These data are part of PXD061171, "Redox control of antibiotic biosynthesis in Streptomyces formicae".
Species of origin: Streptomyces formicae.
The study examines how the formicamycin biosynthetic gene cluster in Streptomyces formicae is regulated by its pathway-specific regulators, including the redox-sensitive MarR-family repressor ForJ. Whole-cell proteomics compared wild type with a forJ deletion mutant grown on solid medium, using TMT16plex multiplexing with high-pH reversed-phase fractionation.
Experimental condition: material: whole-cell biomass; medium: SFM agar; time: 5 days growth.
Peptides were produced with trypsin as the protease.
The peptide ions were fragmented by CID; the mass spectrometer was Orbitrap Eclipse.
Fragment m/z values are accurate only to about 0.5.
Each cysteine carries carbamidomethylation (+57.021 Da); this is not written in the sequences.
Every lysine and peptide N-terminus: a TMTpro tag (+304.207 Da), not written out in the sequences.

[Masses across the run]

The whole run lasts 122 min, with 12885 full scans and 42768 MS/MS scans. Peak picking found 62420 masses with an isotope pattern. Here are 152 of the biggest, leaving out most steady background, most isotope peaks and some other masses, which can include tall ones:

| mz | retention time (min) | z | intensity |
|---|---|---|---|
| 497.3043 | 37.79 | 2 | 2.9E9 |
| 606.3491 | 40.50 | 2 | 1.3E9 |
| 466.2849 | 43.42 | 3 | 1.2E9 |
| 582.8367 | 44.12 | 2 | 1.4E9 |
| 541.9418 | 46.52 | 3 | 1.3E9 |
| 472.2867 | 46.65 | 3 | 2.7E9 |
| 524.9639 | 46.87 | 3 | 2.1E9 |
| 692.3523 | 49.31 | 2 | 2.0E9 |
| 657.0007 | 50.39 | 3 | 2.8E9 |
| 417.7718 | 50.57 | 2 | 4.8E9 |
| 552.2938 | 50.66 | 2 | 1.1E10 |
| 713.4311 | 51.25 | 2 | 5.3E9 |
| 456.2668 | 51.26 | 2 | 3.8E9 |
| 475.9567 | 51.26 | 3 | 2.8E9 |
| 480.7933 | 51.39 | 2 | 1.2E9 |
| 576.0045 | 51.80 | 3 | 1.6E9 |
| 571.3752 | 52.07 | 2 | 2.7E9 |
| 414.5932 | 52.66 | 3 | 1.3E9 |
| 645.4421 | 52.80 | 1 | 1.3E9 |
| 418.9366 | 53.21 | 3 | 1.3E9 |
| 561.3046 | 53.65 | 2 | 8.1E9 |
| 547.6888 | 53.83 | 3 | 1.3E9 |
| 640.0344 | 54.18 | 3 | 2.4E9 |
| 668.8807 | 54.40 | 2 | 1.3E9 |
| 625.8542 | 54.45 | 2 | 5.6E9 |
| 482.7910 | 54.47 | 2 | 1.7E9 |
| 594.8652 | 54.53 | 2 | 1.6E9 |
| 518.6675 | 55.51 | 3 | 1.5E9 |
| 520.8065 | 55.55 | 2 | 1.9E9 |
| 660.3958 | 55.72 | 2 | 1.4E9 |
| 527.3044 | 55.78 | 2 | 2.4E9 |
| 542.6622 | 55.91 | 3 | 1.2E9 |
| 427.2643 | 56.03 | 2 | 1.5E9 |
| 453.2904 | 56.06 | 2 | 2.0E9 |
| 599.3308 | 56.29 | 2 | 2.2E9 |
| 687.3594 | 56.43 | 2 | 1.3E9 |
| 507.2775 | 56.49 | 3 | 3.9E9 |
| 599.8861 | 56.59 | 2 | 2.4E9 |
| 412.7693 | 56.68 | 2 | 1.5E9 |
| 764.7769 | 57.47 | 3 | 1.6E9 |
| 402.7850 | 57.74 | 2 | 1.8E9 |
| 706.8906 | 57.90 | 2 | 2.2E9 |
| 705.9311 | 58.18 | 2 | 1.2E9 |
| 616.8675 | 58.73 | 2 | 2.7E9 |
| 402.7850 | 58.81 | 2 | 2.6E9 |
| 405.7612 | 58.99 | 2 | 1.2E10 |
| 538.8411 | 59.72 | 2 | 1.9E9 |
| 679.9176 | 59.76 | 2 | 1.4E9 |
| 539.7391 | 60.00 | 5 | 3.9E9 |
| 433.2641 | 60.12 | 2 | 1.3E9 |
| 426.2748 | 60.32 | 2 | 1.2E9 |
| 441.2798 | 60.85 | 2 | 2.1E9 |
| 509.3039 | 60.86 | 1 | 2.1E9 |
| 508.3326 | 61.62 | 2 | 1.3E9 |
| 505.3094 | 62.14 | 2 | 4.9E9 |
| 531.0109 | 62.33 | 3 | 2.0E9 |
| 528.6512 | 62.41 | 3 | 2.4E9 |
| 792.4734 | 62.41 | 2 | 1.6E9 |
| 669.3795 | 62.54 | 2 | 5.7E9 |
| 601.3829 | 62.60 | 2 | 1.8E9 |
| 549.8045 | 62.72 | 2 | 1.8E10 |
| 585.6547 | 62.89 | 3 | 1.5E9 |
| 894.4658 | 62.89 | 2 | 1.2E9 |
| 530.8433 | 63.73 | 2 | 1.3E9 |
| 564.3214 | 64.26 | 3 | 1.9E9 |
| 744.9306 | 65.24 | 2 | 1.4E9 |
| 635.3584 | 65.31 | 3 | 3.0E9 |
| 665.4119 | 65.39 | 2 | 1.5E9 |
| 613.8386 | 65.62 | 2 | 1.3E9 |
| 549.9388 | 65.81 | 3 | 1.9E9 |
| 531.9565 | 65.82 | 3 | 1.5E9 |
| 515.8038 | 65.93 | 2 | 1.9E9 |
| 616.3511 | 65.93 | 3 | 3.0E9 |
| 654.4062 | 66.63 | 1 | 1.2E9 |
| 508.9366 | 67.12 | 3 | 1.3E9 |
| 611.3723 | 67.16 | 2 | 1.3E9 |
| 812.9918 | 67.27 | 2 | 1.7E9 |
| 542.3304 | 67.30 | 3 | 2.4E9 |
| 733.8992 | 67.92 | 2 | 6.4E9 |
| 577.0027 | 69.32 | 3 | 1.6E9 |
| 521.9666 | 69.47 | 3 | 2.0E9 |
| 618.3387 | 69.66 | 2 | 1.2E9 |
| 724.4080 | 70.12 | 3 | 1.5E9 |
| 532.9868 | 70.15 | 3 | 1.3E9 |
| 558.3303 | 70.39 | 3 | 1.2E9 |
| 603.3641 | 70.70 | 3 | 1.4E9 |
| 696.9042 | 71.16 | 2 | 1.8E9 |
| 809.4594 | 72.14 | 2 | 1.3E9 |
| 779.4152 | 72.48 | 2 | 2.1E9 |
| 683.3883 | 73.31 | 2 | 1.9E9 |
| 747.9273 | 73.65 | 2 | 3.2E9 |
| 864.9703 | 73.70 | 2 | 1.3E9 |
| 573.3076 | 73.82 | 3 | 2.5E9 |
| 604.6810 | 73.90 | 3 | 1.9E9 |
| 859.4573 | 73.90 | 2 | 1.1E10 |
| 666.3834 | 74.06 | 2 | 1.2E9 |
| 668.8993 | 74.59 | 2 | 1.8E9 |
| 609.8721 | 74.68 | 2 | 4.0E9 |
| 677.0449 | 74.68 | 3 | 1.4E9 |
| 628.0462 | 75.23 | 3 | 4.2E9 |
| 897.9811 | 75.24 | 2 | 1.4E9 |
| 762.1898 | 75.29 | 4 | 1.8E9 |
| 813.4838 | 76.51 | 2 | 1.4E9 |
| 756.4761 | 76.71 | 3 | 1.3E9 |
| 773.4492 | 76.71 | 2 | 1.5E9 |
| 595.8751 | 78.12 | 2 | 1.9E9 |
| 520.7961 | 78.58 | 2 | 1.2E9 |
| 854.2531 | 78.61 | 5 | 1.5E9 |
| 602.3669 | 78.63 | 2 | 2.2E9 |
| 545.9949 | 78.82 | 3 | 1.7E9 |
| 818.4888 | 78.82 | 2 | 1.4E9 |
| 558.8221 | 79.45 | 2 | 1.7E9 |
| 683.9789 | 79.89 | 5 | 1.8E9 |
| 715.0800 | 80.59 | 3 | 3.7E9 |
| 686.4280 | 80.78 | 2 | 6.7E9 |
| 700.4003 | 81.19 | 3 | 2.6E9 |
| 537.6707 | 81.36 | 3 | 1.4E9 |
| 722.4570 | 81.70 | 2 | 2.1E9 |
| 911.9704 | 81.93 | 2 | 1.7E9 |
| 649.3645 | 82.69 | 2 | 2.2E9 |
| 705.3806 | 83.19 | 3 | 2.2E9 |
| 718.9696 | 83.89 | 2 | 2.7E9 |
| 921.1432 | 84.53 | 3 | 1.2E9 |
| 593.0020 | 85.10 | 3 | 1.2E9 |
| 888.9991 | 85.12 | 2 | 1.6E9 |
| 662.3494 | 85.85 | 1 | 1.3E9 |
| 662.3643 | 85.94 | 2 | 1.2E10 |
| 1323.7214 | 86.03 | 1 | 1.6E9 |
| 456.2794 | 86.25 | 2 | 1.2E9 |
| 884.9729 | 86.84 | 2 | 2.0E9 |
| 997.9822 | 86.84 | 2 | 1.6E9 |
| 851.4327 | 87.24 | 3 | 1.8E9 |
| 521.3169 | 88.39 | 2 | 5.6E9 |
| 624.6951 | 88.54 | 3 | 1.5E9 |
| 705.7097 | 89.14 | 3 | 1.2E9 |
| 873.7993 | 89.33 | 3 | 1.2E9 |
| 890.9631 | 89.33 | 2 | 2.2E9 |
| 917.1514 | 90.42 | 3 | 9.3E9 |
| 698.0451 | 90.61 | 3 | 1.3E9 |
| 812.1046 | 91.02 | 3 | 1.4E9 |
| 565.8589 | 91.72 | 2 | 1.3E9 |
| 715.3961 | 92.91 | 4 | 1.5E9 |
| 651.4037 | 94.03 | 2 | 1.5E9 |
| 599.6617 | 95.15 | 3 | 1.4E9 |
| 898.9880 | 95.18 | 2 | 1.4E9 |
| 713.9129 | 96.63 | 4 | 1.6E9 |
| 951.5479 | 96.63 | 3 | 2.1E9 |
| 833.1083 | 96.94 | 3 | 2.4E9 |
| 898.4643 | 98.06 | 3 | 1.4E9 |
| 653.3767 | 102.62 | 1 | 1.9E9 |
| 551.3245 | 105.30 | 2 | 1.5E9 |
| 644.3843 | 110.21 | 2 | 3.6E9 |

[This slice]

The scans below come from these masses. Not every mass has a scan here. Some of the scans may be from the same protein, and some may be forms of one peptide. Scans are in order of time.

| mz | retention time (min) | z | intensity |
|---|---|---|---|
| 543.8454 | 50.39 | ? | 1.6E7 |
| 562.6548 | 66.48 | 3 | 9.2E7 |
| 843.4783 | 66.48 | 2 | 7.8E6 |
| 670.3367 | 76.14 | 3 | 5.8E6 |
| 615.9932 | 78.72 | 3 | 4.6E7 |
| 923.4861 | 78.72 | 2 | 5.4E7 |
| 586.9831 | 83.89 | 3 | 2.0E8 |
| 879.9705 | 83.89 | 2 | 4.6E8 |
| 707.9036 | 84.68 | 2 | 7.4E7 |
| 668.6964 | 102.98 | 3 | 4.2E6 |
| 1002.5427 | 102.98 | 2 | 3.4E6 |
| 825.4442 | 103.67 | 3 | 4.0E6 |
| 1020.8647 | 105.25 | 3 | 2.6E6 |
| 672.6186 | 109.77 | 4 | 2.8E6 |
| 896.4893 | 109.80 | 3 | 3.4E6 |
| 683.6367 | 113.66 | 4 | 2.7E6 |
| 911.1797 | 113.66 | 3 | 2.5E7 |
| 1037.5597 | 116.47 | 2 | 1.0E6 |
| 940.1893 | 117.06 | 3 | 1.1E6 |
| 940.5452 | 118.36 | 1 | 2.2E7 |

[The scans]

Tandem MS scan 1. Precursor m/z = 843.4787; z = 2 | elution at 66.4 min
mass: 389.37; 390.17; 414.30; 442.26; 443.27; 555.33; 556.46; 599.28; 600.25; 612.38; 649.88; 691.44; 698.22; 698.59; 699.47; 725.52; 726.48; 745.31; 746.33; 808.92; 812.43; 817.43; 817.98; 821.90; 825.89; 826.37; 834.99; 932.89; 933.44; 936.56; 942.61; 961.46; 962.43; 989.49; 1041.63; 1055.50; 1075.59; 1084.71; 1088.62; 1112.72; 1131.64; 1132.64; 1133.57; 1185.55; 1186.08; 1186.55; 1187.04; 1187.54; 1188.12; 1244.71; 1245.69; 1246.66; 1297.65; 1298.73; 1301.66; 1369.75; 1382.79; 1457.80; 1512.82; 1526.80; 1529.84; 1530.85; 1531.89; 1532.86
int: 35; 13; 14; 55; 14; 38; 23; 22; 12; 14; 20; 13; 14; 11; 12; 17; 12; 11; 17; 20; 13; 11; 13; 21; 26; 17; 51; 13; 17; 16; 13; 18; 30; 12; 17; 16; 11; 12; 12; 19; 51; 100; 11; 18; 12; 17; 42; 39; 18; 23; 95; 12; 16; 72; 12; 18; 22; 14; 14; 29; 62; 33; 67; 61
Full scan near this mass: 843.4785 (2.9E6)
Best hit: HIGLSEVAADTIR (0.95)
Fragment ions: b1 = 442.26 | y11 = 1131.64 | b2 = 555.33 | y3 = 389.37 | y12 = 1244.71 | y9 = 961.46 | b4 = 725.52 | b10 = 1297.65 | b1 isotope = 443.27 | a1 = 414.30 | b3 = 612.38 | b5 = 812.43 | y7 = 745.31

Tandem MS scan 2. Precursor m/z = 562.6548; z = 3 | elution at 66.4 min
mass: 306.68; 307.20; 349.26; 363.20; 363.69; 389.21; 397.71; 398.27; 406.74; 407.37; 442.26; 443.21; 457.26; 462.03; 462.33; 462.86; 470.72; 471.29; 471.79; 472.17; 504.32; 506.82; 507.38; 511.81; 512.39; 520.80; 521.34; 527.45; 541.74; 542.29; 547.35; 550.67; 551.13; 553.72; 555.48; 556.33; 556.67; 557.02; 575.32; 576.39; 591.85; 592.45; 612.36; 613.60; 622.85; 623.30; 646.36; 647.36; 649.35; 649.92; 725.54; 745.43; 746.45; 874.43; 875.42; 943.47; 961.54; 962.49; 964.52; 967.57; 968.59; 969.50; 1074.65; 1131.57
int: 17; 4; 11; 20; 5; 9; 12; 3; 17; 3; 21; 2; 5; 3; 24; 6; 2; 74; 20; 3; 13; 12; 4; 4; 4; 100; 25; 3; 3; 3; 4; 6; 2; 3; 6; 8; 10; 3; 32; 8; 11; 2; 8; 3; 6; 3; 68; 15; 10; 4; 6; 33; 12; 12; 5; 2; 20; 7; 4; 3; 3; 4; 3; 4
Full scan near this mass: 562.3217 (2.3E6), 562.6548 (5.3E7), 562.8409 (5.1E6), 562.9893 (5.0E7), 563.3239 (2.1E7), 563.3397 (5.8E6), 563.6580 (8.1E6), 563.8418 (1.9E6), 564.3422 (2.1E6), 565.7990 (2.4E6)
Same neutral mass as scan 1, at another charge and at about the same time. The peaks in common include that scan's b1, b2, b3, b4, y3, y7, y9 and y11.
Best hit: HIGLSEVAADTIR (0.99)
Fragment ions: b7(2+) = 520.80 | b6(2+) = 471.29 | y6 = 646.36 | y7 = 745.43 | y5 = 575.32 | b6-18(2+) = 462.33 | b1 = 442.26 | b4(2+) = 363.20 | y9 = 961.54 | b5(2+) = 406.74 | b3(2+) = 306.68 | y6 isotope = 647.36 | y4 = 504.32 | y8 = 874.43 | y7 isotope = 746.45 | b9(2+) = 591.85 | b10(2+) = 649.35 | y3 = 389.21 | b3 = 612.36 | y5 isotope = 576.39 | b8(2+) = 556.33 | y9 isotope = 962.49 | y12(2+) = 622.85 | b4 = 725.54 | b2 = 555.48 | y8 isotope = 875.42 | y11 = 1131.57 | y10 = 1074.65 | a2 = 527.45 | b1 isotope = 443.21 | y9-18 = 943.47

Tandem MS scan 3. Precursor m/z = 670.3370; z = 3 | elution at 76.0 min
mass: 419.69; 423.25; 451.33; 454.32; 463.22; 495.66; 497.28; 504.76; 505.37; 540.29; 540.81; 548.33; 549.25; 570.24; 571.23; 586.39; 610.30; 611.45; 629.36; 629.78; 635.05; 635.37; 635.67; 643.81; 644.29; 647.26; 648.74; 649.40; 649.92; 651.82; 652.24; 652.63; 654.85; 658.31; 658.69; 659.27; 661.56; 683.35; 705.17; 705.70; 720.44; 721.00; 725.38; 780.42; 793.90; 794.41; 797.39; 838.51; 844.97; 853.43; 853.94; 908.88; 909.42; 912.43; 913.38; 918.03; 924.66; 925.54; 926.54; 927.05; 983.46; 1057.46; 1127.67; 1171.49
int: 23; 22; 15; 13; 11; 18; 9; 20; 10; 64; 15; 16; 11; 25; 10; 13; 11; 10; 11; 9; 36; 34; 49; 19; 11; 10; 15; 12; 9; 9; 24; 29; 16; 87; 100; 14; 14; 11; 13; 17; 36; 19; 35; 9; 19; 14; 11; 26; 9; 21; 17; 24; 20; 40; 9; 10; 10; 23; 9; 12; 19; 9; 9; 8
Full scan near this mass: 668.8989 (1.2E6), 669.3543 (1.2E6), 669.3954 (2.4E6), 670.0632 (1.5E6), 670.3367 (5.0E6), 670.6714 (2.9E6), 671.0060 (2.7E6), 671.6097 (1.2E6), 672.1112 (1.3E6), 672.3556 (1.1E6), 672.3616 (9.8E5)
Best hit: YADALSTADNIM(+15.99)TFR (0.90)
Fragment ions: b8-18(2+) = 540.29 | y7 = 912.43 | b11(2+) = 720.44 | b4 = 725.38 | b5 = 838.51 | y4 = 570.24 | b6 = 925.54 | y3 = 423.25 | b12(2+) = 793.90 | y8 = 983.46 | y10(2+) = 586.39 | y6 = 797.39 | y5 = 683.35 | b14(2+) = 918.03 | y4 isotope = 571.23 | y6-17 = 780.42 | b6 isotope = 926.54 | y7 isotope = 913.38 | y10 = 1171.49

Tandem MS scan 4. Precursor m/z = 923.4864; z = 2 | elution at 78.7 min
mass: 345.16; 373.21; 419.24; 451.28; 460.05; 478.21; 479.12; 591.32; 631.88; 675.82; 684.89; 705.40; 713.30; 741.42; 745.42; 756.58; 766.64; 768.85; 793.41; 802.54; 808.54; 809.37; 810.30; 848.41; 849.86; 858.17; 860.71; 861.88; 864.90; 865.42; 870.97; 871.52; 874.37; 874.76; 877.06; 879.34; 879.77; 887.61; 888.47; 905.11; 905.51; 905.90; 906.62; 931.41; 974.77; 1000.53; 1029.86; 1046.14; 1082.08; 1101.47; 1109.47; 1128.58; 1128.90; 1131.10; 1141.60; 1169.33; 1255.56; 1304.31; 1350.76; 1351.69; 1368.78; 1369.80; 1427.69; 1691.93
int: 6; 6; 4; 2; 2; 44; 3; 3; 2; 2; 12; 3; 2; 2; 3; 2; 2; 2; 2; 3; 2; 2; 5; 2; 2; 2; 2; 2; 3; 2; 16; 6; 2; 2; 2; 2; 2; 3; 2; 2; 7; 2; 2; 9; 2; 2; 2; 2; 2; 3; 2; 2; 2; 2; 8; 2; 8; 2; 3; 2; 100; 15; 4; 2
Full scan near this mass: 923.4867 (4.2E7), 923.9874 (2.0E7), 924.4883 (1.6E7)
Best hit: NPQTGEPINIPAGFS (0.99)
Fragment ions: b10 = 1368.78 | y5 = 478.21 | b10 isotope = 1369.80 | b6 = 931.41 | b8 = 1141.60 | b9 = 1255.56 | b1 = 419.24 | y14 = 1427.69 | y6 = 591.32 | b5 = 802.54 | b4 = 745.42 | y7 = 705.40 | y11 = 1101.47 | y5 isotope = 479.12 | b10-18 = 1350.76

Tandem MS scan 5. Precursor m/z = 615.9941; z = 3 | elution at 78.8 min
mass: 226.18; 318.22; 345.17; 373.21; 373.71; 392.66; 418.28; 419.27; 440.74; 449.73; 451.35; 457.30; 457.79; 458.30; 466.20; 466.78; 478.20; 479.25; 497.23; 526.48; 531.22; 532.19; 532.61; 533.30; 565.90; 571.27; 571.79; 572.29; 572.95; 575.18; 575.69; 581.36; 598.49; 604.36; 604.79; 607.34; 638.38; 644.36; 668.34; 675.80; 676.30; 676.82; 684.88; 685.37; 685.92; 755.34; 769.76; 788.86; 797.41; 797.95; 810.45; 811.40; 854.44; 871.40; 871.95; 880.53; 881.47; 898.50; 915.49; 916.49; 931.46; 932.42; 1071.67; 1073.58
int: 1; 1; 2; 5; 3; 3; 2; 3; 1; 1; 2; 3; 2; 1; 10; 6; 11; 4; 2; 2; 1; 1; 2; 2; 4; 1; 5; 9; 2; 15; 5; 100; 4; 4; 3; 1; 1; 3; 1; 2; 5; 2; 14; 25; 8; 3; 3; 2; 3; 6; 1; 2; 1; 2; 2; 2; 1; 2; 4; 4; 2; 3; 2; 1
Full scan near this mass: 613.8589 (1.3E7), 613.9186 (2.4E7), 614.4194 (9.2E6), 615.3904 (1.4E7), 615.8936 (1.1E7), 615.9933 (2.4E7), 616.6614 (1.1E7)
Same neutral mass as scan 4, in a different charge state and at about the same time. Shared peaks include scan 4's b1, b6 and y5.
Best hit: NPQTGEPINIPAGFS (0.85)
Fragment ions: b14(3+) = 581.36 | b10(2+) = 685.37 | y5 = 478.20 | b6(2+) = 466.20 | y9 = 915.49 | y5 isotope = 479.25 | b13(2+) = 797.41 | b1 = 419.27 | b3 = 644.36 | b6 = 931.46

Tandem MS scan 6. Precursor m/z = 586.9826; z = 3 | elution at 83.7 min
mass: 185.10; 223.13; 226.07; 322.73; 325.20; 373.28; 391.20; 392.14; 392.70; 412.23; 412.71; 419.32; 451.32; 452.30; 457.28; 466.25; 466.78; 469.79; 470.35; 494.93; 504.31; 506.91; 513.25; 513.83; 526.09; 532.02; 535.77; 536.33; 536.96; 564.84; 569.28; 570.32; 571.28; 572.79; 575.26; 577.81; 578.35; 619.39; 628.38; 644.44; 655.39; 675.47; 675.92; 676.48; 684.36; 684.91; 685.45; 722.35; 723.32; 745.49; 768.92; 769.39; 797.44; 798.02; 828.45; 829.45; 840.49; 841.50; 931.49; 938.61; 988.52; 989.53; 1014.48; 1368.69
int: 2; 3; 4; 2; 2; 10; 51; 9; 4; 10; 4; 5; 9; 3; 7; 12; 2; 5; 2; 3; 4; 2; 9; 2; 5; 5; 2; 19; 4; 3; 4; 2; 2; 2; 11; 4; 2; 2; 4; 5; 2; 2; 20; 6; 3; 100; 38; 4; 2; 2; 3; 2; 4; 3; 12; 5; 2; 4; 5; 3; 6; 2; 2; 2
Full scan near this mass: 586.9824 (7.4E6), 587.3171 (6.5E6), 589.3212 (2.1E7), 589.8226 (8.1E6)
Against scan 4, the neutral mass is about 87.03 Da lighter. Recurring here: scan 4's b1, b4, b6 and b10. Shifted by that mass: scan 4's y5 to 391.20 (y4 here), y6 to 504.31 (y5 here), y11 to 1014.48 (y10 here).
Best hit: NPQTGEPINIPAGF (0.90)
Fragment ions: b10(2+) = 684.91 | y4 = 391.20 | b10-18(2+) = 675.92 | y8 = 828.45 | b6(2+) = 466.25 | y4-18 or b4(2+) = 373.28 | y4 isotope = 392.14 | b6 = 931.49 | y8 isotope = 829.45 | b1 = 419.32 | b3 = 644.44 | b13(2+) = 797.44 | y5 = 504.31 | b9(2+) = 628.38 | b12(2+) = 768.92 | y2 = 223.13 | b10 = 1368.69 | b9-18(2+) = 619.39 | y10 = 1014.48 | b4 = 745.49

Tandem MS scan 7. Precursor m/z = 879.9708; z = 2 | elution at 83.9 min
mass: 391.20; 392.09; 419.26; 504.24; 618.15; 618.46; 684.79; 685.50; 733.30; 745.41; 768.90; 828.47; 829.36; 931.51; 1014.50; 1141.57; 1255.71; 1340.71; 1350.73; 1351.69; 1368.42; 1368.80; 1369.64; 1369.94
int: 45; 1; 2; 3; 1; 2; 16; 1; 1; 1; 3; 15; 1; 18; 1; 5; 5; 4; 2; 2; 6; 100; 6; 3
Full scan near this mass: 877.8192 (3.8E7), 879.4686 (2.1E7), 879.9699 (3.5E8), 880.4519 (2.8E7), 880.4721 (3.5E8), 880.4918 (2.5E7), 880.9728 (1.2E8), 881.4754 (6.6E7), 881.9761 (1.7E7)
The same neutral mass as scan 6, in a different charge state and at about the same time. Shared peaks include scan 6's b1, b4, b6, b10, y4, y5 and y8.
Best hit: NPQTGEPINIPAGF (0.90)
Fragment ions: b10 = 1368.80 | y4 = 391.20 | b6 = 931.51 | y8 = 828.47 | b10 isotope = 1369.64 | b8 = 1141.57 | b9 = 1255.71 | y5 = 504.24 | b1 = 419.26 | b10-17 = 1351.69 | b10-18 = 1350.73 | y4 isotope = 392.09 | y8 isotope = 829.36 | b4 = 745.41

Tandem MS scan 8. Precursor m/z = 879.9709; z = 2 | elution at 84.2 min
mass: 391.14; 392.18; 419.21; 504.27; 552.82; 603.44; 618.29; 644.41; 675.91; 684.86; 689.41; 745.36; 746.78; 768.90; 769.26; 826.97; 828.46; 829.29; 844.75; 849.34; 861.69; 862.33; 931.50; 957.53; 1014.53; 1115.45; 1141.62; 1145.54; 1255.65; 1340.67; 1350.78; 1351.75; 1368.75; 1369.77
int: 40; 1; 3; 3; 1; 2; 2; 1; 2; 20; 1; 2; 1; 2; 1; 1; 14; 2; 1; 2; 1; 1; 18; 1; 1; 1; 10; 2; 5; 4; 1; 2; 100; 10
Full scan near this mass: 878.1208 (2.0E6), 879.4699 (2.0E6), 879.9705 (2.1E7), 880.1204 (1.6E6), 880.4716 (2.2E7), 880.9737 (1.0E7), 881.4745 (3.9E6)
The same precursor as scan 7 and at about the same time. The peaks in common include scan 7's b4, b6, b8, b9, b10, y4, y5 and y8.
Best hit: NPQTGEPINIPAGF (0.99)
Fragment ions: b10 = 1368.75 | y4 = 391.14 | b6 = 931.50 | y8 = 828.46 | b8 = 1141.62 | b10 isotope = 1369.77 | b9 = 1255.65 | y13 = 1340.67 | y5 = 504.27 | b1 = 419.21 | y6 = 618.29 | y8 isotope = 829.29 | b4 = 745.36 | y4 isotope = 392.18

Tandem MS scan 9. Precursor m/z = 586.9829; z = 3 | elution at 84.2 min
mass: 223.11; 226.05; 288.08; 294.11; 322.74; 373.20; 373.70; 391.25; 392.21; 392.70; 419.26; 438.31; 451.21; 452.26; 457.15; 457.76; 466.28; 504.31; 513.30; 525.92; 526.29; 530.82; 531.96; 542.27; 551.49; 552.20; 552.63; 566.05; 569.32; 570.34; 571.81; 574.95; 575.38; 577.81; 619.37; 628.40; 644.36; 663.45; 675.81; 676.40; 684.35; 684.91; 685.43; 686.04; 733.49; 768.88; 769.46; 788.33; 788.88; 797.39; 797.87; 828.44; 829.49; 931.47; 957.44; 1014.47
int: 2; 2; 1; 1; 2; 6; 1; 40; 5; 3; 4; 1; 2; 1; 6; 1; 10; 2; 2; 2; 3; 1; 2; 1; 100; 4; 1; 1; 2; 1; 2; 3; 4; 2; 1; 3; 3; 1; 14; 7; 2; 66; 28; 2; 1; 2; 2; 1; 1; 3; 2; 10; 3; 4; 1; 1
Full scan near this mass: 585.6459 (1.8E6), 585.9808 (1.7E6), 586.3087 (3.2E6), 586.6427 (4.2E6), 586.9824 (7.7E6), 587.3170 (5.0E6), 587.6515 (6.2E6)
Same neutral mass as scan 7, at another charge and at about the same time. The peaks in common include that scan's b1, b6, y5 and y8.
Best hit: NPQTGEPINIPAGF (0.90)
Fragment ions: b10(2+) = 684.91 | y4 or a1 = 391.25 | b10-18(2+) = 675.81 | b6(2+) = 466.28 | y8 = 828.44 | b6 = 931.47 | b1 = 419.26 | y8 isotope = 829.49 | b9(2+) = 628.40 | b3 = 644.36 | b13(2+) = 797.39 | y5 = 504.31

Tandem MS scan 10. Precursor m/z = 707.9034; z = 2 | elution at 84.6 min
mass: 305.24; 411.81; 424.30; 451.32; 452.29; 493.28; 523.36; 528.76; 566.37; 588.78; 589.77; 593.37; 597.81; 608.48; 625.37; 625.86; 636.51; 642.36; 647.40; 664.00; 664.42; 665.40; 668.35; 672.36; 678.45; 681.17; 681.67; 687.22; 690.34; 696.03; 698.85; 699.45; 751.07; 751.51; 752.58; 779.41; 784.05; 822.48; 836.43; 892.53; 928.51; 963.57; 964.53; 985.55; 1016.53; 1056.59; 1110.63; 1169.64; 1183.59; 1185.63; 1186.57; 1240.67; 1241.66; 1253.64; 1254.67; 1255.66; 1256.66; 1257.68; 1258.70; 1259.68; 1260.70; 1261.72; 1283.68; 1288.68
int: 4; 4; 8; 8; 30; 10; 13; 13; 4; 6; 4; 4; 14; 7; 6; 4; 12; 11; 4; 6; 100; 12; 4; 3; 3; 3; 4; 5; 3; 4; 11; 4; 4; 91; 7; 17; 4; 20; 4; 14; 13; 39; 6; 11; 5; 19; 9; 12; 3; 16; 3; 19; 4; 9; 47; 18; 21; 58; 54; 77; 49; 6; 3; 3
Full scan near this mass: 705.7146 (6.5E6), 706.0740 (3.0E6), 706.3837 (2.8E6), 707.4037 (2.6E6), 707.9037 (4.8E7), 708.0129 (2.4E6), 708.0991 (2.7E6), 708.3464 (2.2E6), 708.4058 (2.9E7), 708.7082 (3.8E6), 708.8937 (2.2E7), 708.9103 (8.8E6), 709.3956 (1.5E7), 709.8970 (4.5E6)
Best hit: FAIDAYALAR (0.99)
Fragment ions: y6 = 664.42 | b4 = 751.51 | y9 = 963.57 | b1 = 452.29 | b5 = 822.48 | b9 = 1240.67 | b7 = 1056.59 | y7 = 779.41 | y8 = 892.53 | b2 = 523.36 | b3 = 636.51 | b8 = 1169.64 | y6 isotope = 665.40 | p-18(2+) = 698.85 | b6 = 985.55 | a1 = 424.30 | a3 = 608.48 | b4 isotope = 752.58 | y9 isotope = 964.53 | b9 isotope = 1241.66 | y6-17 = 647.40 | y5 = 593.37

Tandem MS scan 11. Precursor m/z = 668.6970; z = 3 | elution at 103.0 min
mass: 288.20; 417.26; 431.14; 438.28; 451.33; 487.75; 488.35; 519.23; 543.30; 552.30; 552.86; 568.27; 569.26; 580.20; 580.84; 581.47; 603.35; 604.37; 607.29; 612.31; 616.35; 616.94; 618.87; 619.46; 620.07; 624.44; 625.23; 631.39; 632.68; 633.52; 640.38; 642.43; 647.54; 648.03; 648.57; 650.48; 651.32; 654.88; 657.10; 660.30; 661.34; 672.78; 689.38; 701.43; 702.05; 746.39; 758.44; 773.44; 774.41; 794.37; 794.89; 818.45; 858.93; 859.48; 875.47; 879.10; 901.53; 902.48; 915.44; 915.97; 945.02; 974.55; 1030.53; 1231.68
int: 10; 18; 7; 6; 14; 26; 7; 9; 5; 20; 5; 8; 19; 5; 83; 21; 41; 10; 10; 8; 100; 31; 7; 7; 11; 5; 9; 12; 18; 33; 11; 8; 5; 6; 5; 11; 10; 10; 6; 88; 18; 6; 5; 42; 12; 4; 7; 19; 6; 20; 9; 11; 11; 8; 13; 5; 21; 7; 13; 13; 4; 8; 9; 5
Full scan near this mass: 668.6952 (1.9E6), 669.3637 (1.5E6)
Best hit: GGVIDEVEGALGWELR (0.99)
Fragment ions: b10(2+) = 616.35 | y5 = 660.30 | b9(2+) = 580.84 | b12(2+) = 701.43 | y4 = 603.35 | b7(2+) = 487.75 | y8 = 901.53 | b13(2+) = 794.37 | b8(2+) = 552.30 | y6 = 773.44 | y5 isotope = 661.34 | y3 = 417.26 | y8(2+) = 451.33 | b6 = 875.47 | b15(2+) = 915.97 | b4 = 631.39 | b14(2+) = 858.93 | y2 = 288.20 | b10-18(2+) = 607.29 | y4 isotope = 604.37 | y9 = 1030.53 | y5-18 = 642.43 | b7 = 974.55 | y8 isotope = 902.48 | y6 isotope = 774.41 | b11(2+) = 672.78 | b8-18(2+) = 543.30 | b10 = 1231.68 | b5 = 746.39

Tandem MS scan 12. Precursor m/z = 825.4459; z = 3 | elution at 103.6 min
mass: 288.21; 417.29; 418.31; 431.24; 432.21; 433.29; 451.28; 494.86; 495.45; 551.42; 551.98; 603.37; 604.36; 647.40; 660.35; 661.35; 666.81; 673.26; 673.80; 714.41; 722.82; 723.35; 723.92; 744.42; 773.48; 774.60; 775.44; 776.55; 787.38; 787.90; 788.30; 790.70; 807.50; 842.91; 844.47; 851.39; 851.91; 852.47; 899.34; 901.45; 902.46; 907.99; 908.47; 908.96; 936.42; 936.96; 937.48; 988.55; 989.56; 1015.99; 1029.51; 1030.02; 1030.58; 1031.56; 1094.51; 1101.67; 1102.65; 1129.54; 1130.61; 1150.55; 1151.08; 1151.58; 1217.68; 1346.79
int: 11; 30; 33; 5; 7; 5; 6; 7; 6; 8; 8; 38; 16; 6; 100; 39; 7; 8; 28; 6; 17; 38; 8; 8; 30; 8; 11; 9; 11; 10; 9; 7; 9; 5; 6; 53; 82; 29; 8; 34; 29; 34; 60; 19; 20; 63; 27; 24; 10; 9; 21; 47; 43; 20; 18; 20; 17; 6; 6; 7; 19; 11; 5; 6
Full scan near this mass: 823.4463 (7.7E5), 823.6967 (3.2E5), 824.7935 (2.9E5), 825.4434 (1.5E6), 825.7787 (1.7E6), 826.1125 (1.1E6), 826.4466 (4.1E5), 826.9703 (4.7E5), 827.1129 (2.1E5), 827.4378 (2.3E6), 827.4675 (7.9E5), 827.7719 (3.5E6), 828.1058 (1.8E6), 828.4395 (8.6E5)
Against scan 11, the neutral mass is about 470.25 Da heavier. The peaks in common include that scan's y2, y3, y4, y5, y6, y8, y8(2+) and y9. Shifted by that mass, divided by the ion's charge: scan 11's b4 to 1101.67 (b8 here), b7(2+) to 723.35 (b11(2+) here), b8(2+) to 787.38 (b12(2+) here), b10(2+) to 851.91 (b14(2+) here), b12(2+) to 936.96 (b16(2+) here).
Best hit: ITQQGGVIDEVEGALGWELR (0.99)
Fragment ions: y5 = 660.35 | b14(2+) = 851.91 | b16(2+) = 936.96 | b15(2+) = 908.47 | b17(2+) = 1030.02 | y9 = 1030.58 | y5 isotope = 661.35 | b11(2+) = 723.35 | y4 = 603.37 | y8 = 901.45 | b1 = 418.31 | y3 = 417.29 | y6 = 773.48 | b10(2+) = 673.80 | b7 = 988.55 | b8 = 1101.67 | y9 isotope = 1031.56 | b19(2+) = 1151.08 | b18(2+) = 1094.51 | b8 isotope = 1102.65 | y4 isotope = 604.36 | y2 = 288.21 | b12(2+) = 787.38 | b4 = 775.44 | b7 isotope = 989.56 | b8(2+) = 551.42 | y6 isotope = 774.60 | b7(2+) = 494.86 | y7 = 844.47 | y8(2+) = 451.28 | y10 = 1129.54 | b3 = 647.40

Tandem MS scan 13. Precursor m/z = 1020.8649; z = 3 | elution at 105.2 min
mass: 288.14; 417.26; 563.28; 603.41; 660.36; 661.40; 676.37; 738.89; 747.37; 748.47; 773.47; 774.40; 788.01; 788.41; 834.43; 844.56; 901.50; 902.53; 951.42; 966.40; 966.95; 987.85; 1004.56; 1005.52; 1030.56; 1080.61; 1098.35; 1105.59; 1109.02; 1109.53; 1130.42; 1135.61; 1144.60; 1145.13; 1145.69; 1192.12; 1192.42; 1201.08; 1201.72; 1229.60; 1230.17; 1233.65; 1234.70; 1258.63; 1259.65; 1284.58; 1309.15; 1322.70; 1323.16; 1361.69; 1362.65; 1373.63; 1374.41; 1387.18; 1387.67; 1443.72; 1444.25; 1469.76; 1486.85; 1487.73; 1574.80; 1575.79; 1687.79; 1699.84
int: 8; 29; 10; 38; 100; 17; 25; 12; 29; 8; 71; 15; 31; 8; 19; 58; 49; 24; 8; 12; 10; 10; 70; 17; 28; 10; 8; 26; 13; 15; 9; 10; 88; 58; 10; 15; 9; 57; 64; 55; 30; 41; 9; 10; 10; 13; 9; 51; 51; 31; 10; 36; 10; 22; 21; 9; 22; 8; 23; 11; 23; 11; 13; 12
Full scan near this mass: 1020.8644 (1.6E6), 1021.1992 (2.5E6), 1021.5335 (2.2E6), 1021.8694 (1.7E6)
Relative to scan 12, the neutral mass is about 586.26 Da heavier. Recurring here: that scan's y2, y3, y4, y5, y6, y8 and y9. Moved by the same mass, divided by the ion's charge: that scan's b1 to 1004.56 (b7 here), b3 to 1233.65 (b9 here), b4 to 1361.69 (b10 here), b7 to 1574.80 (b13 here), b7(2+) to 788.01 (b13(2+) here).
Best hit: EEIASGITQQGGVIDEVEGALGWELR (0.99)
Fragment ions: y5 = 660.36 | b20(2+) = 1144.60 | y6 = 773.47 | b7 = 1004.56 | y7 or b14(2+) = 844.56 | b21(2+) = 1201.08 | b22(2+) = 1229.60 | b23(2+) = 1323.16 | y8 = 901.50 | b9 = 1233.65 | y4 = 603.41 | y12 = 1373.63 | b13(2+) = 788.01 | b10 = 1361.69 | y3 = 417.26 | b4 = 747.37 | y9 = 1030.56 | b8 = 1105.59 | b3 = 676.37 | y8 isotope = 902.53 | b13 = 1574.80 | y13 = 1486.85 | b24(2+) = 1387.18 | b5 = 834.43 | y5 isotope = 661.40 | b7 isotope = 1005.52 | y6 isotope = 774.40 | b19(2+) = 1109.53 | b21-18(2+) = 1192.12 | b14 = 1687.79 | b16(2+) = 966.40 | y16 = 1699.84 | y13 isotope = 1487.73 | b13 isotope = 1575.79 | b20-18(2+) = 1135.61 | b10 isotope = 1362.65 | y11 = 1258.63 | b18(2+) = 1080.61 | b2 = 563.28 | b9 isotope = 1234.70 | b25(2+) = 1443.72 | y13-17 = 1469.76 | y2 = 288.14 | b4 isotope = 748.47

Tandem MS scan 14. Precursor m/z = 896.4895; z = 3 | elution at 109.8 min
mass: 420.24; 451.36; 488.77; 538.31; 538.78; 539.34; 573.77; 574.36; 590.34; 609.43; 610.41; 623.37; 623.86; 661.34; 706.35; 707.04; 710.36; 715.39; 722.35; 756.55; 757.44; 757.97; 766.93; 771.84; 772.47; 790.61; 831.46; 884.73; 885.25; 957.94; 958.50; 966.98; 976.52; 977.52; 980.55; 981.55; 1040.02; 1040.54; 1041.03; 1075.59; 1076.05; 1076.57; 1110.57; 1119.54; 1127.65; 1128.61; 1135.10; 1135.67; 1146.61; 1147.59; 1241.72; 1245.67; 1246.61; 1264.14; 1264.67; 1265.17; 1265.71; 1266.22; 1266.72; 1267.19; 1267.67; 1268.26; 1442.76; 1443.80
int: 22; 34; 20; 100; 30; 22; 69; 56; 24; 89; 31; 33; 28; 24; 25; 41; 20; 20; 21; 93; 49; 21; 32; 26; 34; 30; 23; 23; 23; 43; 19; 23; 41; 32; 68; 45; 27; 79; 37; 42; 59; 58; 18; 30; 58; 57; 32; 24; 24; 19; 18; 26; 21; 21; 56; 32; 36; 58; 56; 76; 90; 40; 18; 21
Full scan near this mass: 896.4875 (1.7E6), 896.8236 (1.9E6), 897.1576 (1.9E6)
Best hit: DVAAEADVAVTTLFSHFASK (0.99)
Fragment ions: y2 = 538.31 | y4 = 756.55 | y3 = 609.43 | y6 = 980.55 | b18(2+) = 1076.05 | y7 = 1127.65 | y4 isotope = 757.44 | y6 isotope = 981.55 | b7 = 976.52 | y1 = 451.36 | b10(2+) = 623.37 | y19(2+) = 1135.10 | b7 isotope = 977.52 | y3 isotope = 610.41 | b19(2+) = 1119.54 | b17(2+) = 1040.02 | b10 = 1245.67 | y11(2+) or b13-18(2+) = 771.84 | b9 = 1146.61 | b4 = 661.34 | b3 = 590.34 | b16(2+) = 966.98 | b1 = 420.24 | y10(2+) = 722.35 | b10 isotope = 1246.61 | b12-18(2+) = 715.39 | b7(2+) = 488.77 | b7-18 = 958.50 | b9 isotope = 1147.59 | y10 = 1442.76

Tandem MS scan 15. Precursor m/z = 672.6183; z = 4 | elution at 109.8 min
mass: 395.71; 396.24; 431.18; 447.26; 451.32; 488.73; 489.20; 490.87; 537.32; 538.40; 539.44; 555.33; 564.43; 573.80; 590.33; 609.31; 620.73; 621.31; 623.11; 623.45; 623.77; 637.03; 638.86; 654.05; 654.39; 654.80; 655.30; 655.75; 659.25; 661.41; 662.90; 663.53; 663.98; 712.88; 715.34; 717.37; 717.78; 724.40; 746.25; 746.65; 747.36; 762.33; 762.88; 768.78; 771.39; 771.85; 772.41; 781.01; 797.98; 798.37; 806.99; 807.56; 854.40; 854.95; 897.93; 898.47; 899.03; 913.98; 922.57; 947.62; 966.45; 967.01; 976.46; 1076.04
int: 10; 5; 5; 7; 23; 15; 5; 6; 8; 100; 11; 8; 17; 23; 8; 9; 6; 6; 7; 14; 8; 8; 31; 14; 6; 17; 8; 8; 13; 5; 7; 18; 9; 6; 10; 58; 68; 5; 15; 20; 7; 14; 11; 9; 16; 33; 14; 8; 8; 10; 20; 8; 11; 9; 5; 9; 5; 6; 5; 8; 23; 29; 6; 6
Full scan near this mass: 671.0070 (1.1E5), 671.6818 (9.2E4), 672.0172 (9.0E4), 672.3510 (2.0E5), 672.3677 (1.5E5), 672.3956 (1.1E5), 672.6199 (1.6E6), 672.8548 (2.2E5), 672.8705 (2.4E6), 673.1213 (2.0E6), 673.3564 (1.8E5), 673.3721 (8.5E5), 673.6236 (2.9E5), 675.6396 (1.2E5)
The same neutral mass as scan 14, in a different charge state and at about the same time. Recurring here: that scan's b3, b4, b7, b10(2+), y1, y2 and y3.
Best hit: DVAAEADVAVTTLFSHFASK (0.99)
Fragment ions: y2 = 538.40 | b16(2+) = 966.45 | y1 = 451.32 | y12(2+) = 806.99 | y7(2+) = 564.43 | y11(2+) = 771.39 | b10(2+) = 623.45 | b14(2+) = 854.40 | y2 isotope = 539.44 | b12-18(2+) = 715.34 | y3 = 609.31 | b15(2+) = 898.47 | b3 = 590.33 | b13(2+) = 781.01 | y5(2+) = 447.26 | b7 = 976.46 | y14(2+) = 913.98 | y6(2+) = 490.87 | b12(2+) = 724.40 | b4 = 661.41

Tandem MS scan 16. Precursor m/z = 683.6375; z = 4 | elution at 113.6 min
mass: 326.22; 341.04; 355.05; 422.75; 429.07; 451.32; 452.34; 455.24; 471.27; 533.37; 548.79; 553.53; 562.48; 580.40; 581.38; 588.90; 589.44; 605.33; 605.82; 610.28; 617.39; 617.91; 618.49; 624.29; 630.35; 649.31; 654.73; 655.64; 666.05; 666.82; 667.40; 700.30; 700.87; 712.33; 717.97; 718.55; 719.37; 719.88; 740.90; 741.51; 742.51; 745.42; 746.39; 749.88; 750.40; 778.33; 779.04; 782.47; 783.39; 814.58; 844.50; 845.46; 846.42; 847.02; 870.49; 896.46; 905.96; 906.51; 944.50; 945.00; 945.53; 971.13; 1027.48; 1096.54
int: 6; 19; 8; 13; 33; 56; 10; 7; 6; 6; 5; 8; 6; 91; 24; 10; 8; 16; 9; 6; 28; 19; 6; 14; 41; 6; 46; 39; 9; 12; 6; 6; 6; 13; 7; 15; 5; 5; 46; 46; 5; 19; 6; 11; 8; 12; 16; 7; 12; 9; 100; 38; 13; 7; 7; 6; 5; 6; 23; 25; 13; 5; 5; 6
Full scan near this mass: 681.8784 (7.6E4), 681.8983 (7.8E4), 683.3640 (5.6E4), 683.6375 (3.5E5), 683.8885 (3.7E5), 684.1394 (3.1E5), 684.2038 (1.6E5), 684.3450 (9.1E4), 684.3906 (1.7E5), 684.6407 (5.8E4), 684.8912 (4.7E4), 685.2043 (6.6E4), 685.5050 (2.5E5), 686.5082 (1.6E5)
Best hit: IDPDVPVEETVGAIAELVEK (0.99)
Fragment ions: b5 = 844.50 | y2 = 580.40 | y1 = 451.32 | b11-18(2+) = 740.90 | b3 = 630.35 | b5 isotope = 845.46 | y9(2+) = 617.39 | y15(2+) = 945.00 | y2 isotope = 581.38 | b4 = 745.42 | b5(2+) = 422.75 | b12(2+) = 778.33 | y10(2+) = 666.82 | b11(2+) = 749.88 | y1 isotope = 452.34 | y8(2+) = 588.90 | y7(2+) = 553.53 | b14(2+) = 870.49 | b4 isotope = 746.39 | b10(2+) = 700.30 | b2 = 533.37 | b15(2+) = 905.96

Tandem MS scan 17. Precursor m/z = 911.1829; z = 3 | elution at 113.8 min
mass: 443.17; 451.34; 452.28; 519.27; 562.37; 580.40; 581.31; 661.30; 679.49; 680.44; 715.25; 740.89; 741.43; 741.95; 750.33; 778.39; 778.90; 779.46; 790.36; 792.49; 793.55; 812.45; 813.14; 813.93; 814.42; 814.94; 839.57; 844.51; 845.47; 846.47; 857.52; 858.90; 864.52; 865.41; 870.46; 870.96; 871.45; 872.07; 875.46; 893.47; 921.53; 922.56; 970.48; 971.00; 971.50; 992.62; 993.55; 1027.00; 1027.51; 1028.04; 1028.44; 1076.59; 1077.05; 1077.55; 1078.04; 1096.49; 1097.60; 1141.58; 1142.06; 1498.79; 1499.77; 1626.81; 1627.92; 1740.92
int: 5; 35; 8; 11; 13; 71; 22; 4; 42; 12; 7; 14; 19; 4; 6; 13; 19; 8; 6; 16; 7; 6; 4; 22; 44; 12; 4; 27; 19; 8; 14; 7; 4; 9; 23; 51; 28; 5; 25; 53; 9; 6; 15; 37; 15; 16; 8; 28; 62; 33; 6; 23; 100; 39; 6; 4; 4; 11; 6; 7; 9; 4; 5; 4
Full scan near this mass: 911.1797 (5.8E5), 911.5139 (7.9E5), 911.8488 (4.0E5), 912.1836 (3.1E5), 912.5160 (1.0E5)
Same neutral mass as scan 16, in a different charge state and at about the same time. The peaks in common include scan 16's b5, b14(2+), y1 and y2.
Best hit: IDPDVPVEETVGAIAELVEK (0.99)
Fragment ions: b18(2+) = 1077.05 | y2 = 580.40 | b17(2+) = 1027.51 | b14(2+) = 870.96 | b13(2+) = 814.42 | y3 = 679.49 | b16(2+) = 971.00 | y1 = 451.34 | b5 = 844.51 | y2 isotope = 581.31 | b12(2+) = 778.90 | b5 isotope = 845.47 | y6 = 992.62 | y4 = 792.49 | b11-18(2+) = 740.89 | y2-18 = 562.37 | y3 isotope = 680.44 | b19(2+) or a8 = 1141.58 | y5 = 921.53 | y6 isotope = 993.55 | y1 isotope = 452.28 | y4 isotope = 793.55 | b11 = 1498.79 | y5 isotope = 922.56 | b13 = 1626.81

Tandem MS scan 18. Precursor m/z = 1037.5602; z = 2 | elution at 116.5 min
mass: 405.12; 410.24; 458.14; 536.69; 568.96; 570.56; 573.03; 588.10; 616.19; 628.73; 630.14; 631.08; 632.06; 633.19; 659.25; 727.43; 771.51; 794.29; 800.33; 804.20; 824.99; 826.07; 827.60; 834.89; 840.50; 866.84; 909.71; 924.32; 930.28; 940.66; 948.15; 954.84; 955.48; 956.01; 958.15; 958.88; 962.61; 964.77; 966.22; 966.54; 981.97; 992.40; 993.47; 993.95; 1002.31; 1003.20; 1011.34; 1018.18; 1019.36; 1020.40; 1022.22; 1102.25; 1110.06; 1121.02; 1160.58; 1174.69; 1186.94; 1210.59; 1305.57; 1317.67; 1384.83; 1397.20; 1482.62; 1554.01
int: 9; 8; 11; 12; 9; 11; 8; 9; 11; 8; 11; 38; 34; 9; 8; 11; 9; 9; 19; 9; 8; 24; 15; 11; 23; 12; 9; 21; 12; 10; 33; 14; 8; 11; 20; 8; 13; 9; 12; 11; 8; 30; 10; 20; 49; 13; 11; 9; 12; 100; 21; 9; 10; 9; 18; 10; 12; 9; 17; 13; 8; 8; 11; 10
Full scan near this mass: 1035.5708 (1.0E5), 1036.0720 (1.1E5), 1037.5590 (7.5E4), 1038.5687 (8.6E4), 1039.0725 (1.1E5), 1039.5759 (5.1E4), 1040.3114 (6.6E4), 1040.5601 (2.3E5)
Best hit: not identified

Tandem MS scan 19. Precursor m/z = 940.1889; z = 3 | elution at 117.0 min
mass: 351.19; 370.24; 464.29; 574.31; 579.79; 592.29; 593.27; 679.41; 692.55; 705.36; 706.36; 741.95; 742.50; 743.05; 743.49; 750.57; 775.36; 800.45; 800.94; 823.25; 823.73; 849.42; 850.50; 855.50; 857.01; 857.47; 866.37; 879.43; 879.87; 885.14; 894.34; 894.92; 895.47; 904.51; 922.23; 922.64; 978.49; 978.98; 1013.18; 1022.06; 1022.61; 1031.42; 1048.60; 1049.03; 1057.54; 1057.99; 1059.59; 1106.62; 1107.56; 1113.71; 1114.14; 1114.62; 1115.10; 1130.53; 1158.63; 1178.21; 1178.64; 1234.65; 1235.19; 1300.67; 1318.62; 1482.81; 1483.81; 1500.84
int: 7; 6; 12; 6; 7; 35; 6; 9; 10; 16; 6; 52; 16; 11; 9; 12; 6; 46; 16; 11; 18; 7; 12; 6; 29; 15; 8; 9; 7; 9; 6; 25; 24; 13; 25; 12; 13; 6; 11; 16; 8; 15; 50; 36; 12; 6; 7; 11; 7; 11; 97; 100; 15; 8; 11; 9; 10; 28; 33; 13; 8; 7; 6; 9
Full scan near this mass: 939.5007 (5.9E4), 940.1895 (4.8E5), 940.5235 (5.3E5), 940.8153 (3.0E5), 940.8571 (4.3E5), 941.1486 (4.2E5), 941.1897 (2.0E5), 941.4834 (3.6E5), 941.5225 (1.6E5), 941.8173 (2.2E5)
Best hit: VEVAGDAIVAATVVLQDSAIQLQGF (0.90)
Fragment ions: b20(2+) = 1114.62 | b13-18(2+) = 741.95 | b19-18(2+) = 1048.60 | b14(2+) = 800.45 | y5 = 592.29 | b22(2+) = 1235.19 | b15(2+) = 857.01 | y6 = 705.36 | b18(2+) = 1022.06 | b11 = 1300.67 | y9 = 978.49 | y4 = 464.29 | b19(2+) = 1057.54 | b18-18(2+) = 1013.18 | b9 = 1158.63 | y10 = 1106.62 | b21(2+) = 1178.64 | b12-18(2+) = 692.55 | b13 = 1500.84 | y12 = 1318.62 | b13-18 = 1482.81 | b9(2+) = 579.79 | b8 = 1059.59 | y3 = 351.19 | y10 isotope = 1107.56 | y5 isotope = 593.27 | y6 isotope = 706.36 | y5-18 = 574.31 | b13-18 isotope = 1483.81

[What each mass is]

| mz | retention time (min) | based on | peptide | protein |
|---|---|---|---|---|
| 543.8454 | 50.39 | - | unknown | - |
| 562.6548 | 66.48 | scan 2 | HIGLSEVAADTIR | Aldo-keto reductase (A0A291Q7E4) |
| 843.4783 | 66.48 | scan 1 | HIGLSEVAADTIR | Aldo-keto reductase (A0A291Q7E4) |
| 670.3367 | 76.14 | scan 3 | YADALSTADNIM(+15.99)TFR | Glutamine synthetase type I (A0A291Q6M2) |
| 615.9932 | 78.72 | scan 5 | NPQTGEPINIPAGFS | DNA-binding protein HU 1 (A0A291Q9G9) |
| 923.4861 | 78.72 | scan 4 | NPQTGEPINIPAGFS | DNA-binding protein HU 1 (A0A291Q9G9) |
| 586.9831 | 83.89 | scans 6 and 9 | NPQTGEPINIPAGF | DNA-binding protein HU 1 (A0A291Q9G9) |
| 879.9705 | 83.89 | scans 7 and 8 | NPQTGEPINIPAGF | DNA-binding protein HU 1 (A0A291Q9G9) |
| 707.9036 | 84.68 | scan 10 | FAIDAYALAR | TetR-family transcriptional regulator (A0A291QA98) |
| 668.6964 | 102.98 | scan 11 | GGVIDEVEGALGWELR | DUF3710 domain-containing protein (A0A291QHM4) |
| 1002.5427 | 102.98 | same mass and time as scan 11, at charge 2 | GGVIDEVEGALGWELR | DUF3710 domain-containing protein (A0A291QHM4) |
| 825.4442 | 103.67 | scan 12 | ITQQGGVIDEVEGALGWELR | DUF3710 domain-containing protein (A0A291QHM4) |
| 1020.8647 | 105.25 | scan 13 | EEIASGITQQGGVIDEVEGALGWELR | DUF3710 domain-containing protein (A0A291QHM4) |
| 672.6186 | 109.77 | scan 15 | DVAAEADVAVTTLFSHFASK | TetR-family transcriptional regulator (A0A291QA98) |
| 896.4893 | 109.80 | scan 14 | DVAAEADVAVTTLFSHFASK | TetR-family transcriptional regulator (A0A291QA98) |
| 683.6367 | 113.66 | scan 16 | IDPDVPVEETVGAIAELVEK | Aldo-keto reductase (A0A291Q7E4) |
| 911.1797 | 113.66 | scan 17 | IDPDVPVEETVGAIAELVEK | Aldo-keto reductase (A0A291Q7E4) |
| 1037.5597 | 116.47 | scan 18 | unknown | - |
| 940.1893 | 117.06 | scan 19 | VEVAGDAIVAATVVLQDSAIQLQGF | DUF3710 domain-containing protein (A0A291QHM4) |
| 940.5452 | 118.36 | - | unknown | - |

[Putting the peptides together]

- Scans 1, 2, 16 and 17: 2 peptides of Aldo-keto reductase (KY5_2601, A0A291Q7E4). These scans cover residues 130-149 and 154-166 of its 338 residues.
- Scans 4, 5, 6, 7, 8 and 9: 2 peptides of DNA-binding protein HU 1 (KY5_3107c, A0A291Q9G9). These scans cover residues 63-77 of its 93 residues.
- Scans 10, 14 and 15: 2 peptides of TetR-family transcriptional regulator (KY5_3377c, A0A291QA98). These scans cover residues 39-58 and 157-166 of its 189 residues.
- Scans 11, 12, 13 and 19: 4 peptides of DUF3710 domain-containing protein (KY5_5998, A0A291QHM4). These scans cover residues 82-106 and 120-145 of its 257 residues.